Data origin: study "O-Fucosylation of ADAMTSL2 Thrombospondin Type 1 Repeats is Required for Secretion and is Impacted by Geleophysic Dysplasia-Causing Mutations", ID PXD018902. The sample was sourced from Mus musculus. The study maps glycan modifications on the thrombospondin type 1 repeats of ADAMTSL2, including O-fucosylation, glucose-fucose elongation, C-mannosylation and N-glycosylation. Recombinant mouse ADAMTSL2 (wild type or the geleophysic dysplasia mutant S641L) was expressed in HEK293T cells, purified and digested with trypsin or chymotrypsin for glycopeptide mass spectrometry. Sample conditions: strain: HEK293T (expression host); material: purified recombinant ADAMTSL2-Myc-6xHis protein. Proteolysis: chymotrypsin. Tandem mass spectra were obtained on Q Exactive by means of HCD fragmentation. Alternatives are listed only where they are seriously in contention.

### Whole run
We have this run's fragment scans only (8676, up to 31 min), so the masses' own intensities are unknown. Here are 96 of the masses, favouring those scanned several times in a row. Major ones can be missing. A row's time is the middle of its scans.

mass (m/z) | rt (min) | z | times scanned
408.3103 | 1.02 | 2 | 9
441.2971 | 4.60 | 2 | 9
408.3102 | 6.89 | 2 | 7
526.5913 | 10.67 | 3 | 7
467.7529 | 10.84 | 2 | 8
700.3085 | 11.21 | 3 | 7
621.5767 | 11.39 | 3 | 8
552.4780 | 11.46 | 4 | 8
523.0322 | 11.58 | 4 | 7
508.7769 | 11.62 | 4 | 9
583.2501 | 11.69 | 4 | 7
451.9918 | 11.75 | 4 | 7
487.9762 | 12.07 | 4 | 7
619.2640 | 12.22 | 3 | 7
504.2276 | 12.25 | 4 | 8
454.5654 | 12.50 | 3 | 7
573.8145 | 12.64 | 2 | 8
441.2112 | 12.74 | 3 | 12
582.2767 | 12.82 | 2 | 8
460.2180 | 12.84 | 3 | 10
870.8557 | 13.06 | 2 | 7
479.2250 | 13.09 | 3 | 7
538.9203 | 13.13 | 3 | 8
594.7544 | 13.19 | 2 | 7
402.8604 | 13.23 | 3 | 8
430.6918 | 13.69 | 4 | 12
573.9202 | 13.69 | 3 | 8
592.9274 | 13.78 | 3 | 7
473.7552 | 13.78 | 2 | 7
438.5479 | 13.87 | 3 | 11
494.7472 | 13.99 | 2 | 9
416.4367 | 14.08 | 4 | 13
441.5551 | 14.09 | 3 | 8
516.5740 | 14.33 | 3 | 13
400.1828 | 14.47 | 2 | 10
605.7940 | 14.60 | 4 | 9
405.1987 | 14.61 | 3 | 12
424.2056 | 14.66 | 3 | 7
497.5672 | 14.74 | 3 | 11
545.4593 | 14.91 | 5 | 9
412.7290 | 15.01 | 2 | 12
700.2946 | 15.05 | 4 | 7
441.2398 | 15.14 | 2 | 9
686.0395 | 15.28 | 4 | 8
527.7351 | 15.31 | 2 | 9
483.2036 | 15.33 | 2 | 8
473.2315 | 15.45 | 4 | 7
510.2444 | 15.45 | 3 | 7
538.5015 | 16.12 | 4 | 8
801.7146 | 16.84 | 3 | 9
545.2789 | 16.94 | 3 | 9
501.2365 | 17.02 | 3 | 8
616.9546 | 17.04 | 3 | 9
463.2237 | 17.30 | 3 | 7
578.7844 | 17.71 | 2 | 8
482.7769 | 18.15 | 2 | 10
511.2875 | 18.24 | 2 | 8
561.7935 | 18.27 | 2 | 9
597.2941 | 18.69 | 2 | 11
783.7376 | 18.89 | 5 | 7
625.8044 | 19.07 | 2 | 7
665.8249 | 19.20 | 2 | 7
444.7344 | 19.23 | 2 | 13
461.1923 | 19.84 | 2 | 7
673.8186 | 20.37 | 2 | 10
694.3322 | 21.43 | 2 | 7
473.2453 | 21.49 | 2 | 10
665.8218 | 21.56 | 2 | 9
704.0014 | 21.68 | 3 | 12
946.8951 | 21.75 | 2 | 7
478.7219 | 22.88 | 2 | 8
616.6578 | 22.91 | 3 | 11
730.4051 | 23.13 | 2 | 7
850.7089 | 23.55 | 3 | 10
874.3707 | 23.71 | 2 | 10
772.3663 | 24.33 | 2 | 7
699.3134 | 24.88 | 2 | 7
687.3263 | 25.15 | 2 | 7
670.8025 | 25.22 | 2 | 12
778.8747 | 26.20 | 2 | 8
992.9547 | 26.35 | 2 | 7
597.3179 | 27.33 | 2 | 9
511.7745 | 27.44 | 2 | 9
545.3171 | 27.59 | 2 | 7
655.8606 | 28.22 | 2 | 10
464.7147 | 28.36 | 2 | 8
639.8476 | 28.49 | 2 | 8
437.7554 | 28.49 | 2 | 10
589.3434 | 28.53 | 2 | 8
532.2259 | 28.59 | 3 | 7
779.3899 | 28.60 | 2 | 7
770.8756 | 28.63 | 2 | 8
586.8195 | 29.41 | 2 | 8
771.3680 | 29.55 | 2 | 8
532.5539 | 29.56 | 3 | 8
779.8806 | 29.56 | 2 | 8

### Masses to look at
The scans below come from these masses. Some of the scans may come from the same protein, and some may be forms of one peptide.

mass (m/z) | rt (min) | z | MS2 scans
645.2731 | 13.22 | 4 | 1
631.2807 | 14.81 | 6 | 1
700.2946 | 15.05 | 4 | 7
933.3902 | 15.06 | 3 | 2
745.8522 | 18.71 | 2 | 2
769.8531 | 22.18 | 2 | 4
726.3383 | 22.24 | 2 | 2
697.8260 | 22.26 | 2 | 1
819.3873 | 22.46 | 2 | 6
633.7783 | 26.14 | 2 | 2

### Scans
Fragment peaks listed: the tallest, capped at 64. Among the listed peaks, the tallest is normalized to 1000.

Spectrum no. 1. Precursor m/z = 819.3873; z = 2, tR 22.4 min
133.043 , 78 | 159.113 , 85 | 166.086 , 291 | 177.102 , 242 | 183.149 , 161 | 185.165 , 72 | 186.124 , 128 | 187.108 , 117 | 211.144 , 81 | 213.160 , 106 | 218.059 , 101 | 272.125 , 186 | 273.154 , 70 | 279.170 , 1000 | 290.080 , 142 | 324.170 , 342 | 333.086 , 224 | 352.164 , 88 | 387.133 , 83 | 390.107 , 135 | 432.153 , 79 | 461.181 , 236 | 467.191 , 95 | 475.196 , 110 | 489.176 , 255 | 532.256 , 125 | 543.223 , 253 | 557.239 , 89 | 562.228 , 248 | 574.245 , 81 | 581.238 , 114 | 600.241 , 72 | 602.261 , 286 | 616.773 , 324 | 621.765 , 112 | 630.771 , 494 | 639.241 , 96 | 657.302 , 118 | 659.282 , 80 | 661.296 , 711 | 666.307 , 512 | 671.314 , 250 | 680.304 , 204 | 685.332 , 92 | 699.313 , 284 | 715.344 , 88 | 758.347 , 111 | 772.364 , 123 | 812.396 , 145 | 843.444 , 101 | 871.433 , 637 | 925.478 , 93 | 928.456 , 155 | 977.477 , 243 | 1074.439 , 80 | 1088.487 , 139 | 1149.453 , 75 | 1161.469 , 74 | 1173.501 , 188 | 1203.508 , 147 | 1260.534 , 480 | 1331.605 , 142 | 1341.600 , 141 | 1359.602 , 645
Fragment annotation: y2 = 279.170, b6 = 661.296, b13 = 1359.602, b8 = 871.433, b12 2+ = 630.771, b12 = 1260.534, y1 = 166.086, b11 2+ = 602.261, int. PIGC(+57.02)D = 543.223, y9 = 977.477, int. GC(+57.02)D = 333.086, b13 2+ = 680.304, int. DGV = 272.125, int. PI-CO = 183.149, b9 = 928.456, b11 = 1203.508, a13 = 1331.605, int. C(+57.02)E = 290.080, b13-H2O = 1341.600, b10 = 1088.487, int. GC(+57.02)DG = 390.107, int. GK = 186.124, b5 = 532.256, b2 = 187.108, b12-H2O 2+ = 621.765, b7 = 758.347, int. GKC(+57.02)E = 475.196, int. VL = 213.160, int. GC(+57.02) = 218.059, a8 = 843.444, a2 = 159.113, int. C(+57.02)EP = 387.133, int. PI = 211.144, int. C(+57.02)DGV = 432.153, imm. C(cam) = 133.043, int. VL-CO = 185.165, int. PIGC(+57.02)DG = 600.241, int. SGK = 273.154
Best hit: VSGKC(+57.02)EPIGC(+57.02)DGVLF, very high, 99%
Protein: ADAMTS-like protein 2 (Adamtsl2, Q7TSK7)

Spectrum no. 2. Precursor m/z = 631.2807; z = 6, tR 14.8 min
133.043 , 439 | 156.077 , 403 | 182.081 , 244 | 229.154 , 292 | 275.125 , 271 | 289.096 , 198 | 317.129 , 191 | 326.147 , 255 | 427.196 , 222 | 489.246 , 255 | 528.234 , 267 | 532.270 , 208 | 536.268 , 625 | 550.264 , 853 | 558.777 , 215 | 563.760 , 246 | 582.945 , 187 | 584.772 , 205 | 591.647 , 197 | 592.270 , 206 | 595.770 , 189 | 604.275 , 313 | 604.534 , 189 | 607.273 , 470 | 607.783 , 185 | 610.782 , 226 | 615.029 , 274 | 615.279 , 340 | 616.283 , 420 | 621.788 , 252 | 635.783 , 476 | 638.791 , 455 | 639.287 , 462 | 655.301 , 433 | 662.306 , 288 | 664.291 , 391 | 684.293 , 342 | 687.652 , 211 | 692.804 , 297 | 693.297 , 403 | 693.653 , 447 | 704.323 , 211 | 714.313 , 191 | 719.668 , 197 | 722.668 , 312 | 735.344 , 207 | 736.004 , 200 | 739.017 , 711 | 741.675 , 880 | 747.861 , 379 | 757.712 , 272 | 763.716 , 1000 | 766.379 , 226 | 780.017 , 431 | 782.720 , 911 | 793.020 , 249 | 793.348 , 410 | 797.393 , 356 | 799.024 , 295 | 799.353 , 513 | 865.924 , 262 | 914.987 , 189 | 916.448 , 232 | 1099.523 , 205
Fragment annotation: y20 3+ = 741.675, b10 2+ = 550.264, y22 3+ iso1 = 799.353, y18 3+ = 693.653, imm. C(cam) = 133.043, b6 = 655.301, y21 3+ = 780.017, y13 2+ = 747.861, y14 2+ = 797.393, y5 = 604.275, y19 3+ = 722.668, y22 3+ = 799.024, y15 2+ = 865.924, y4 = 489.246, b3 = 326.147, y1 = 182.081, y16 2+ = 916.448, b7-NH3 = 766.379, b4 = 427.196, b10 = 1099.523, b13-NH3 2+ = 714.313, int. C(+57.02)GV = 317.129
Best hit: STHTLDKC(+57.02)GVC(+57.02)QGDGSSC(+57.02)THVTGNYRKGNN(+0.98)HLGY with an M+1 precursor, moderate, 65%; STHTLDKC(+57.02)GVC(+57.02)QGDGSSC(+57.02)THVTGNYRKGN(+0.98)NHLGY with an M+1 precursor, very low, 15%; STHTLDKC(+57.02)GVC(+57.02)QGDGSSC(+57.02)THVTGN(+0.98)YRKGNNHLGY with an M+1 precursor, very low, 10%
Protein: ADAMTS-like protein 2 (Adamtsl2, Q7TSK7)

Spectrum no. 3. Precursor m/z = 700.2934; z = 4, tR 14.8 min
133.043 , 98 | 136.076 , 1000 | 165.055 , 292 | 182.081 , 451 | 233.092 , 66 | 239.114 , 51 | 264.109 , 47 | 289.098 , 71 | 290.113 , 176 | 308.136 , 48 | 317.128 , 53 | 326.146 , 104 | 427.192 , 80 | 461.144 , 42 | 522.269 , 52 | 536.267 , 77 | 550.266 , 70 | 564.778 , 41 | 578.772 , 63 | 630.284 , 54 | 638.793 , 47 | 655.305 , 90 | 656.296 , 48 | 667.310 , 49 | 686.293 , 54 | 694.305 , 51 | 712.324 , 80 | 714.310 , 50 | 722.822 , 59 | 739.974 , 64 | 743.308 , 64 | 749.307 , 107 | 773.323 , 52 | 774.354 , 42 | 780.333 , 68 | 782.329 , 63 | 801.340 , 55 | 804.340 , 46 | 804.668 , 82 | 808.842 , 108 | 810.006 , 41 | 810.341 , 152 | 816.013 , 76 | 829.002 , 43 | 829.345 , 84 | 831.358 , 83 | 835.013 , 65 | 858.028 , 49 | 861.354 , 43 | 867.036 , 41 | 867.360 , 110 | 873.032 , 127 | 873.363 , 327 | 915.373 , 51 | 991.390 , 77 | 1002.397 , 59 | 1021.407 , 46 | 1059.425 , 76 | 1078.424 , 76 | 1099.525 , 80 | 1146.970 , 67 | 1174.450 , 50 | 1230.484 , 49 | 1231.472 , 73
Fragment annotation: imm. Y = 136.076, y1 = 182.081, b24 3+ iso1 = 873.363, b24 3+ = 873.032, b15 2+ = 808.842, b20 3+ = 749.307, b3 = 326.146, imm. C(cam) = 133.043, b6 = 655.305, y7-NH3 = 831.358, b4 = 427.192, b10 = 1099.525, y8-NH3 = 991.390, b22 3+ = 816.013, y9-NH3 = 1078.424, int. C(+57.02)Q = 289.098, b10 2+ = 550.266, b14 2+ = 780.333, b23 3+ = 835.013, b21 3+ = 782.329, b13 2+ = 722.822, b11 2+ = 630.284, int. C(+57.02)GV = 317.128, b5-H2O = 522.269, b12 2+ = 694.305, int. TH = 239.114, b13-NH3 2+ = 714.310, b3-H2O = 308.136, int. C(+57.02)QGD = 461.144
Best hit: STHTLDKC(+57.02)GVC(+57.02)QGDGSSC(+57.02)TH(+57.02)VTGNY, moderate, 65%
Protein: ADAMTS-like protein 2 (Adamtsl2, Q7TSK7), if the peptide is right

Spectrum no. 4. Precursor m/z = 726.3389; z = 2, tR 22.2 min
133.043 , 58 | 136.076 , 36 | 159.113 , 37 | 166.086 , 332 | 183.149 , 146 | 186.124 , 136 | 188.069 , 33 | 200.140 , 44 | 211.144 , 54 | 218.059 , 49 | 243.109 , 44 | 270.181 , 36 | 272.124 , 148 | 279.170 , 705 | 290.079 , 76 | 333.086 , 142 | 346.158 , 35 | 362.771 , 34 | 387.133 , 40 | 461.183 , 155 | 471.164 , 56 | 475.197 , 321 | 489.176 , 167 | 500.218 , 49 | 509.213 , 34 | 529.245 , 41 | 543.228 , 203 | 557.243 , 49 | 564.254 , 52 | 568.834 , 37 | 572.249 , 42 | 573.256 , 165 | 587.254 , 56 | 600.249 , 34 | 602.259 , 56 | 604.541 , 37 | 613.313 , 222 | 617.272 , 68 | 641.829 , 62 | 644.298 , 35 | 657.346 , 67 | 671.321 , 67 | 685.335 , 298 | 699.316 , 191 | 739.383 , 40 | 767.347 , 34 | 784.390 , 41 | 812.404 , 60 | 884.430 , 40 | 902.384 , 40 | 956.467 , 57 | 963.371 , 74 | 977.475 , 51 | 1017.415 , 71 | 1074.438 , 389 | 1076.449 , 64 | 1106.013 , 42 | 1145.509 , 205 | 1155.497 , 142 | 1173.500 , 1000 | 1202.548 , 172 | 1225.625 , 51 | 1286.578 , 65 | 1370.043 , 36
Relative to scan 1, this peptide measures about 186.10 Da lighter. Recurring here: that scan's y1, y2 and y9. Moved by the same mass: that scan's b5 to 346.158 (b3 here), b6 to 475.197 (b4 here), b7 to 572.249 (b5 here), b8 to 685.335 (b6 here), b10 to 902.384 (b8 here).
Fragment annotation: b11 = 1173.500, y2 = 279.170, b10 = 1074.438, y1 = 166.086, b4 = 475.197, b6 = 685.335, a11 = 1145.509, int. DGV = 272.124, int. PI-CO = 183.149, int. GC(+57.02)D = 333.086, b11-H2O = 1155.497, b2 = 186.124, int. C(+57.02)E = 290.079, b9 = 1017.415, b12 = 1286.578, imm. C(cam) = 133.043, b11 2+ = 587.254, int. PI = 211.144, y9 = 977.475, int. GC(+57.02) = 218.059, int. C(+57.02)EPI = 500.218, b5 = 572.249, b8 = 902.384, int. C(+57.02)EP = 387.133, int. GVL = 270.181, b3 = 346.158, b9 2+ = 509.213
Best hit: GKC(+57.02)EPIGC(+57.02)DGVLF, very high, 99%
Protein: ADAMTS-like protein 2 (Adamtsl2, Q7TSK7)

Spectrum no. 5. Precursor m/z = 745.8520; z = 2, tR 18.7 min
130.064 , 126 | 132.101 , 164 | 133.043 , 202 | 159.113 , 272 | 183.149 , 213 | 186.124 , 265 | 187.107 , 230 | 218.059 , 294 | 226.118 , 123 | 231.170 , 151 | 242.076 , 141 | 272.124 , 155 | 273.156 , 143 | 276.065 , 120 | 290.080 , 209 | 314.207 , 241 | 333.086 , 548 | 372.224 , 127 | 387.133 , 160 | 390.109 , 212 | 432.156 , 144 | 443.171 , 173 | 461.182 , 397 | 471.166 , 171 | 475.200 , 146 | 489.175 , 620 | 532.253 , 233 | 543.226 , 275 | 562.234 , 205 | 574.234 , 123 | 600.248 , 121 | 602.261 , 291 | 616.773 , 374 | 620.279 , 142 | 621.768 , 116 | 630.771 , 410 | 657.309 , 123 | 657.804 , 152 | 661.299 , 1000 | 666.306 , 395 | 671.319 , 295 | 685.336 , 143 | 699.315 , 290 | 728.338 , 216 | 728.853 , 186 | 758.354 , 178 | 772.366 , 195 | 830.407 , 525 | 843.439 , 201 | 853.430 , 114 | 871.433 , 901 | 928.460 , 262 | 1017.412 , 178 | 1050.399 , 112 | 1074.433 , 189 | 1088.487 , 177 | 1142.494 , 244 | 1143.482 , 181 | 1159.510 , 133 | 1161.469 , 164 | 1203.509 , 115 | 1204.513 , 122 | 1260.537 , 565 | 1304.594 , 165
Against scan 1, this peptide measures about 147.07 Da lighter. Recurring here: scan 1's b7, b8, b9, b10, b11, b11 2+, b12 and b12 2+. Moved by the same mass: that scan's y2 to 132.101 (y1 here), y9 to 830.407 (y8 here).
Fragment annotation: b6 = 661.299, b8 = 871.433, b12 = 1260.537, int. GC(+57.02)D = 333.086, y8 = 830.407, b12 2+ = 630.771, int. GC(+57.02) = 218.059, b11 2+ = 602.261, int. PIGC(+57.02)D = 543.226, a2 = 159.113, int. GK = 186.124, b9 = 928.460, b5 = 532.253, b2 = 187.107, int. GC(+57.02)DG = 390.109, int. C(+57.02)E = 290.080, imm. C(cam) = 133.043, a8 = 843.439, b7 = 758.354, b10 = 1088.487, y12 = 1304.594, y1 = 132.101, int. C(+57.02)EP = 387.133, int. DGV = 272.124, y2 = 231.170, int. GKC(+57.02)E = 475.200, int. C(+57.02)DGV = 432.156, int. SGK = 273.156, y6 = 620.279, b4 = 372.224, b3-H2O = 226.118, b11 iso1 = 1204.513, int. PIGC(+57.02)DG = 600.248, int. C(+57.02)D = 276.065, b12-H2O 2+ = 621.768, b11 = 1203.509, b8-H2O = 853.430
Best hit: VSGKC(+57.02)EPIGC(+57.02)DGVL, very high, 99%
Protein: ADAMTS-like protein 2 (Adamtsl2, Q7TSK7)

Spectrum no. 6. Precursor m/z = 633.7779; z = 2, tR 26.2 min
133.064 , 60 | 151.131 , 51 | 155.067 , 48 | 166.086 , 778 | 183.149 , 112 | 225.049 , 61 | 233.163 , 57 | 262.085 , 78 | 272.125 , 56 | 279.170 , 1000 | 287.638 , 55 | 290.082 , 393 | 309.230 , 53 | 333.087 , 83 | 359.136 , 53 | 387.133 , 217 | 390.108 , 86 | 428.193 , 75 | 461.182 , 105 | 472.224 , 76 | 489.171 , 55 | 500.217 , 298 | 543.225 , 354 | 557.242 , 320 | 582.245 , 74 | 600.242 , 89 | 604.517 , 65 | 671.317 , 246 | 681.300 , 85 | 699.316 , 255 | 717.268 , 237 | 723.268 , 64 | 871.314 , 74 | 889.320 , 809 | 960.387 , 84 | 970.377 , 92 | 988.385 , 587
Against scan 4, this peptide measures about 185.12 Da lighter. Shared peaks include scan 4's y1 and y2. Moved by the same mass: that scan's b4 to 290.082 (b2 here), b5 to 387.133 (b3 here), b6 to 500.217 (b4 here), b8 to 717.268 (b6 here), b10 to 889.320 (b8 here).
Fragment annotation: y2 = 279.170, b8 = 889.320, y1 = 166.086, b9 = 988.385, b2 = 290.082, int. PIGC(+57.02)D = 543.225, b5 = 557.242, b4 = 500.217, b6 = 717.268, b3 = 387.133, b9-H2O = 970.377, int. PIGC(+57.02)DG = 600.242, int. GC(+57.02)DG = 390.108, a9 = 960.387, int. GC(+57.02)D = 333.087, a2 = 262.085, a4 = 472.224, b8-H2O = 871.314, int. DGV = 272.125, a3 = 359.136
Best hit: C(+57.02)EPIGC(+57.02)DGVLF, very high, 99%
Protein: ADAMTS-like protein 2 (Adamtsl2, Q7TSK7)

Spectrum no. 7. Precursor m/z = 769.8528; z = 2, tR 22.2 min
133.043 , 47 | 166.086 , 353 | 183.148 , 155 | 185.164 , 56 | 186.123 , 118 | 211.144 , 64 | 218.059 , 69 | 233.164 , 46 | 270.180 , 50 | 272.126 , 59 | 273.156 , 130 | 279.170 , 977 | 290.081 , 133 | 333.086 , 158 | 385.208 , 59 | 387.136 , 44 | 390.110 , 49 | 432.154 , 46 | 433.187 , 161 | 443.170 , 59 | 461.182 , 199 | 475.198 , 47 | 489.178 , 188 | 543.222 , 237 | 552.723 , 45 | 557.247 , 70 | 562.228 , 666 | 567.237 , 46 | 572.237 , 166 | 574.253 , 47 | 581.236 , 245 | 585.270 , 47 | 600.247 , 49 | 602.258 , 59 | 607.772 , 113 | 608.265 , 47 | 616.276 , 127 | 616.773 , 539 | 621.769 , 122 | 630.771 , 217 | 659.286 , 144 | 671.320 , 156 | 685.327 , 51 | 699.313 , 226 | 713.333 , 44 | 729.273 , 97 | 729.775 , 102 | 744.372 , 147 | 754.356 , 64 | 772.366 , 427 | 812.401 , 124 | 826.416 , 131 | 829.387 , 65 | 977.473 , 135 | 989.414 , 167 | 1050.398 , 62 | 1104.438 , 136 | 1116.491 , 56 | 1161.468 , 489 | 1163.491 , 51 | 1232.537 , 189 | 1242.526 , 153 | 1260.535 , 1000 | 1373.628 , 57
Compared with scan 4, this peptide measures about 87.03 Da heavier. Recurring here: that scan's y1, y2 and y9. Shifted by that mass: scan 4's b2 to 273.156 (b3 here), b3 to 433.187 (b4 here), b4 to 562.228 (b5 here), b5 to 659.286 (b6 here), b6 to 772.366 (b7 here).
Fragment annotation: b12 = 1260.535, y2 = 279.170, b5 = 562.228, b11 = 1161.468, b7 = 772.366, y1 = 166.086, b11 2+ = 581.236, int. PIGC(+57.02)D = 543.222, b12 2+ = 630.771, a12 = 1232.537, b9 = 989.414, b11-H2O 2+ = 572.237, b4 = 433.187, int. GC(+57.02)D = 333.086, int. PI-CO = 183.148, b12-H2O = 1242.526, a7 = 744.372, b6 = 659.286, b10 = 1104.438, y9 = 977.473, int. C(+57.02)E = 290.081, b3 = 273.156, b12-H2O 2+ = 621.769, int. GK = 186.123, int. GC(+57.02) = 218.059, b8 = 829.387, int. PI = 211.144, b7-H2O = 754.356, int. DGV = 272.126, int. DGVL = 385.208, b13 = 1373.628, int. GVL = 270.180, int. GC(+57.02)DG = 390.110, int. PIGC(+57.02)DG = 600.247, int. GKC(+57.02)E = 475.198, imm. C(cam) = 133.043, int. C(+57.02)DGV = 432.154, b10 2+ = 552.723, int. C(+57.02)EP = 387.136
Best hit: SGKC(+57.02)EPIGC(+57.02)DGVLF, very high, 99%
Protein: ADAMTS-like protein 2 (Adamtsl2, Q7TSK7)

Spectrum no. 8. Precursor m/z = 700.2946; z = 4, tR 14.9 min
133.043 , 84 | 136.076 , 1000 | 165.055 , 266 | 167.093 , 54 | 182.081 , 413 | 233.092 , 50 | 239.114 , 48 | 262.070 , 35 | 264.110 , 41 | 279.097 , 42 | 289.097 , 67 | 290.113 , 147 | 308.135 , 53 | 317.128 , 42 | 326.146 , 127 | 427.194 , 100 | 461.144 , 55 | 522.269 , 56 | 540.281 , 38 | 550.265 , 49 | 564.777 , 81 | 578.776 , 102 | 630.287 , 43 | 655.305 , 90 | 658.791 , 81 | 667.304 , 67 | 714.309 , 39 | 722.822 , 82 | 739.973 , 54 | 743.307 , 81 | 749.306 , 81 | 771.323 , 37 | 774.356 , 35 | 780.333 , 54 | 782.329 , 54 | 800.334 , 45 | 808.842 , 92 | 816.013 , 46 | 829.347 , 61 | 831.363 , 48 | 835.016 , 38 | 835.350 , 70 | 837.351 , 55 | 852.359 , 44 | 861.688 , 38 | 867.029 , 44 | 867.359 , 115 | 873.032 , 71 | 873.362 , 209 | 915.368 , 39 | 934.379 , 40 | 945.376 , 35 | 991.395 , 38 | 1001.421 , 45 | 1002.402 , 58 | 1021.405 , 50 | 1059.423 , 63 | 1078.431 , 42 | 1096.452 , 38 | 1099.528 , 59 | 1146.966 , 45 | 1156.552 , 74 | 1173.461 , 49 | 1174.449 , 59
Fragment annotation: imm. Y = 136.076, y1 = 182.081, b24 3+ iso1 = 873.362, b3 = 326.146, b4 = 427.194, b15 2+ = 808.842, b6 = 655.305, imm. C(cam) = 133.043, b13 2+ = 722.822, b20 3+ = 749.306, b24 3+ = 873.032, b23 3+ iso1 = 835.350, int. C(+57.02)Q = 289.097, b10 = 1099.528, b5-H2O = 522.269, int. C(+57.02)QGD = 461.144, b14 2+ = 780.333, b21 3+ = 782.329, b3-H2O = 308.135, b10 2+ = 550.265, int. TH = 239.114, y7-NH3 = 831.363, b22 3+ = 816.013, b15-NH3 2+ = 800.334, b16 2+ = 852.359, y2-NH3 = 279.097, y9-NH3 = 1078.431, int. C(+57.02)GV = 317.128, b13-NH3 2+ = 714.309, y8-NH3 = 991.395, b5 = 540.281, b23 3+ = 835.016, b14-H2O 2+ = 771.323
Best hit: STHTLDKC(+57.02)GVC(+57.02)QGDGSSC(+57.02)TH(+57.02)VTGNY, low, 60%; STHTLDK(+57.02)C(+57.02)GVC(+57.02)QGDGSSC(+57.02)THVTGNY, very low, 5%
The site of the modification is ambiguous.
Protein: ADAMTS-like protein 2 (Adamtsl2, Q7TSK7), if the peptide is right

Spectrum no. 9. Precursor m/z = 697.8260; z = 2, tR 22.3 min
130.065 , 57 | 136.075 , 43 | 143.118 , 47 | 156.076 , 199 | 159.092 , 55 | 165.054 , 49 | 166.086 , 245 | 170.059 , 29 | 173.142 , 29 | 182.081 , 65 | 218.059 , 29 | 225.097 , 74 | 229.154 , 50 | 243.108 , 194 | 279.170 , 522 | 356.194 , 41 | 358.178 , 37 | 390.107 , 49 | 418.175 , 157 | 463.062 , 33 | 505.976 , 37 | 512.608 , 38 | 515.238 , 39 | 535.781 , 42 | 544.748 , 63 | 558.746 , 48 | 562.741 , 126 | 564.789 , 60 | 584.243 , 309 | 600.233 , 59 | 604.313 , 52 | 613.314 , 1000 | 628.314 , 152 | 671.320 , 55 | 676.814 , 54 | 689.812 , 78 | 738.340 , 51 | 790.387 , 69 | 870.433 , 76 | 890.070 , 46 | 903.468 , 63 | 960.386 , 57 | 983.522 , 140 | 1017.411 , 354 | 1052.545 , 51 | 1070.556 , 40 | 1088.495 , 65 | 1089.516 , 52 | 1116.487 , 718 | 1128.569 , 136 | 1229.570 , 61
Against scan 4, the neutral mass is about 57.03 Da lighter. The peaks in common include that scan's y1 and y2. Moved by the same mass: that scan's b4 to 418.175 (b3 here), b6 to 628.314 (b5 here), b9 to 960.386 (b8 here), b10 to 1017.411 (b9 here), b11 to 1116.487 (b10 here).
Fragment annotation: b10 = 1116.487, y2 = 279.170, b9 = 1017.411, y1 = 166.086, b3 = 418.175, b5 = 628.314, y10-H2O = 1088.495, b11 = 1229.570, b8 = 960.386, int. GC(+57.02)DG = 390.107, b10 2+ = 558.746, b4 = 515.238
Best hit: KC(+57.02)EPIGC(+57.02)DGVLF, very high, 99%
Protein: ADAMTS-like protein 2 (Adamtsl2, Q7TSK7)

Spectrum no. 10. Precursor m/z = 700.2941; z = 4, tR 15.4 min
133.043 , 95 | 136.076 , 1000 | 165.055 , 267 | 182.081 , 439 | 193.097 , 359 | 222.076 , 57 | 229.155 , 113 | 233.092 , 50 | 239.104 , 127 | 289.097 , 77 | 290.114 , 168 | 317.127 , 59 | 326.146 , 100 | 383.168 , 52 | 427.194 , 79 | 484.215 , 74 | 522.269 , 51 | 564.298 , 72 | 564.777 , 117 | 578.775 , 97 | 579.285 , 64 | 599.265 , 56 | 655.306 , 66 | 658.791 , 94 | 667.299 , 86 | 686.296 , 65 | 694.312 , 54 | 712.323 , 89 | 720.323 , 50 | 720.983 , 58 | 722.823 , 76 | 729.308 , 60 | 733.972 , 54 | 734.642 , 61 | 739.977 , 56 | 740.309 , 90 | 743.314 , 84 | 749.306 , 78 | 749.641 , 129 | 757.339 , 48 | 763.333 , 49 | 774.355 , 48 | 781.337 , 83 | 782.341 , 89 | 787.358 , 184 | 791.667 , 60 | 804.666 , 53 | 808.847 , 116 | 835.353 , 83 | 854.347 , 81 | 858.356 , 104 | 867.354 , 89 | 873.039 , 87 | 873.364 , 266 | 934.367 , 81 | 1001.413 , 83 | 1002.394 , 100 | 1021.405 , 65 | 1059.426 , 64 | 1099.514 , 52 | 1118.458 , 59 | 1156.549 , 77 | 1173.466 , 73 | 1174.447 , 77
Fragment annotation: imm. Y = 136.076, y1 = 182.081, b20 3+ iso1 = 749.641, b14 2+ = 808.847, b3 = 326.146, b10 2+ = 578.775, imm. C(cam) = 133.043, b11 2+ = 658.791, b24 3+ = 873.039, y8-NH3 = 934.367, b4 = 427.194, b20 3+ = 749.306, b10 = 1156.549, b12 2+ = 722.823, b6 = 655.306, y9-NH3 = 1021.405, int. C(+57.02)GV = 317.127, b5-H2O = 522.269
Best hit: STHTLDK(+57.02)C(+57.02)GVC(+57.02)QGDGSSC(+57.02)THVTGNY, very low, 15%; (+57.02)-STHTLDKC(+57.02)GVC(+57.02)QGDGSSC(+57.02)THVTGNY, very low, 10%; STH(+57.02)TLDKC(+57.02)GVC(+57.02)QGDGSSC(+57.02)THVTGNY, very low, 5%
The site of the modification is ambiguous.
Protein: ADAMTS-like protein 2 (Adamtsl2, Q7TSK7), if the peptide is right

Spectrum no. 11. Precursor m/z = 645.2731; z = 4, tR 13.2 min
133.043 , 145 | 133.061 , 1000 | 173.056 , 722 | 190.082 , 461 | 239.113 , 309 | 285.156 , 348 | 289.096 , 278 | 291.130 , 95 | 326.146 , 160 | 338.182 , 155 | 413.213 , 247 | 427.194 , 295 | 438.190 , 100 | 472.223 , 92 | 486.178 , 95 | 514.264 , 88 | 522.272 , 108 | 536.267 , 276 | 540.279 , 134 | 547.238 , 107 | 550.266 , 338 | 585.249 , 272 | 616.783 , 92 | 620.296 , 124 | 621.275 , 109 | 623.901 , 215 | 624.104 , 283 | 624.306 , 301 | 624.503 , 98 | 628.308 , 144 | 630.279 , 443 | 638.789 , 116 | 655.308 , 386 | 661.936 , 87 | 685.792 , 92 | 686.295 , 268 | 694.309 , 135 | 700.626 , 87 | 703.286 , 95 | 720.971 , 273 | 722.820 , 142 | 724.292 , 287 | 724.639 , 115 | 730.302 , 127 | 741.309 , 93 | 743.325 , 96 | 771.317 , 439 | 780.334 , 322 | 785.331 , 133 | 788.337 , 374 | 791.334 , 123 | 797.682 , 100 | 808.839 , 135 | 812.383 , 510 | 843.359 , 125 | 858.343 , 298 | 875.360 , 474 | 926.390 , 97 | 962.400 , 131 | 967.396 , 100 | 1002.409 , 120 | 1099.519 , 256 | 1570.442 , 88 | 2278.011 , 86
Fragment annotation: y1 = 133.061, y2-NH3 = 173.056, y8 = 875.360, y2 = 190.082, b11 2+ = 630.279, y7-NH3 = 771.317, b6 = 655.308, y7 = 788.337, b10 2+ = 550.266, b14 2+ = 780.334, int. TH = 239.113, y8-NH3 = 858.343, b4 = 427.194, int. C(+57.02)Q = 289.096, b10 = 1099.519, b3 = 326.146, int. THV = 338.182, imm. C(cam) = 133.043, y6 = 628.308, b13 2+ = 722.820, b12 2+ = 694.309, b15 2+ = 808.839, b5 = 540.279, y9 = 962.400, b20 3+ = 730.302, b16-H2O 2+ = 843.359, y10-NH3 = 1002.409, b11-H2O 2+ = 621.275, b5-H2O = 522.272, y8 2+ = 438.190, y3 = 291.130, int. SC(+57.02)TH = 486.178, b12-NH3 2+ = 685.792, b8 2+ = 472.223
Best hit: STHTLDKC(+57.02)GVC(+57.02)QGDGSSC(+57.02)THVTGN, very high, 99%
Protein: ADAMTS-like protein 2 (Adamtsl2, Q7TSK7)

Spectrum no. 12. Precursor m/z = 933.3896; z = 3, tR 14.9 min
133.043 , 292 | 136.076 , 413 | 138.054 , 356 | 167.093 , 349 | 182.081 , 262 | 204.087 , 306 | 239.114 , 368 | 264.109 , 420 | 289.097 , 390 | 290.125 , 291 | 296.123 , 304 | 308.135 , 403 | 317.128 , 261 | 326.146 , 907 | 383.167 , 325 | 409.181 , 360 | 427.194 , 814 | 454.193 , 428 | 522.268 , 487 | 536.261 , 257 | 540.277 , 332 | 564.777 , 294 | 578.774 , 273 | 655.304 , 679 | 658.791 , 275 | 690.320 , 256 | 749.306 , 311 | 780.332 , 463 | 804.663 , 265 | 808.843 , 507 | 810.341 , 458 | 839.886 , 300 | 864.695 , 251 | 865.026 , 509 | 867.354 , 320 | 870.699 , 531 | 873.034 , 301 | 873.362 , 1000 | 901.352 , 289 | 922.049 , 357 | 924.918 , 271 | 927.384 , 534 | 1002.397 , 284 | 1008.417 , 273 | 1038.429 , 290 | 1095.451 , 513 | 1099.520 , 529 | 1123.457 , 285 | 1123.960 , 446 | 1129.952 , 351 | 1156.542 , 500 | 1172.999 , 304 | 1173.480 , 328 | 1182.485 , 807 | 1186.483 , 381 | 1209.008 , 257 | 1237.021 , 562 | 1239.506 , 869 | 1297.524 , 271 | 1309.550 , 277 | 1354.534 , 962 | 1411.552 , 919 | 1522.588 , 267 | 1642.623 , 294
Compared with scan 11, the neutral mass is about 220.08 Da heavier. Recurring here: scan 11's b3, b4, b5 and b6. Moved by the same mass: that scan's y9 to 1182.485 (y11 here).
Fragment annotation: y13 = 1354.534, b3 = 326.146, b4 = 427.194, y11 = 1182.485, b6 = 655.304, y22 2+ = 1237.021, prec-H2O 3+ = 927.384, y23 3+ = 870.699, b14 2+ = 808.843, b10 = 1156.542, b5-H2O = 522.268, b20 2+ iso1 = 1123.960, y4 = 454.193, imm. Y = 136.076, b3-H2O = 308.135, int. C(+57.02)Q = 289.097, y21 2+ = 1186.483, int. TH = 239.114, b4-H2O = 409.181, y20 2+ = 1129.952, b5 = 540.277, y2 = 296.123, b21 2+ = 1172.999, y15 = 1642.623, imm. C(cam) = 133.043, y9 = 1038.429, b20 2+ = 1123.457, b11 2+ = 658.791, b10 2+ = 578.774, y1 = 182.081, int. C(+57.02)GV = 317.128, y6 = 690.320
Best hit: STHTLDK(+57.02)C(+57.02)GVC(+57.02)QGDGSSC(+57.02)THVTGNY, moderate, 70%
Protein: ADAMTS-like protein 2 (Adamtsl2, Q7TSK7), if the peptide is right

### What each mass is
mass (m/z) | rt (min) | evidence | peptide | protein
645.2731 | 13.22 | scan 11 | STHTLDKC(+57.02)GVC(+57.02)QGDGSSC(+57.02)THVTGN | Adamtsl2
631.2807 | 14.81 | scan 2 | STHTLDKC(+57.02)GVC(+57.02)QGDGSSC(+57.02)THVTGNYRKGNN(+0.98)HLGY with an M+1 precursor (uncertain) | Adamtsl2
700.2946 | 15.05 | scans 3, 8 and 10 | STHTLDKC(+57.02)GVC(+57.02)QGDGSSC(+57.02)TH(+57.02)VTGNY (uncertain) | Adamtsl2, if the peptide is right
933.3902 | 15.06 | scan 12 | STHTLDK(+57.02)C(+57.02)GVC(+57.02)QGDGSSC(+57.02)THVTGNY (uncertain) | Adamtsl2, if the peptide is right
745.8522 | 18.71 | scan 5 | VSGKC(+57.02)EPIGC(+57.02)DGVL | Adamtsl2
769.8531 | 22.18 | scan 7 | SGKC(+57.02)EPIGC(+57.02)DGVLF | Adamtsl2
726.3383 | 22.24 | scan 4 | GKC(+57.02)EPIGC(+57.02)DGVLF | Adamtsl2
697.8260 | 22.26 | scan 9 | KC(+57.02)EPIGC(+57.02)DGVLF | Adamtsl2
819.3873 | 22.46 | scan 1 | VSGKC(+57.02)EPIGC(+57.02)DGVLF | Adamtsl2
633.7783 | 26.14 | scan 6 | C(+57.02)EPIGC(+57.02)DGVLF | Adamtsl2

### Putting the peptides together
- Scans 1, 2, 4, 5, 6, 7, 9 and 11: 8 peptides of ADAMTS-like protein 2 (Adamtsl2, Q7TSK7). These scans cover residues 181-229 of its 957 residues. Scans 3, 8, 10 and 12 may belong here too.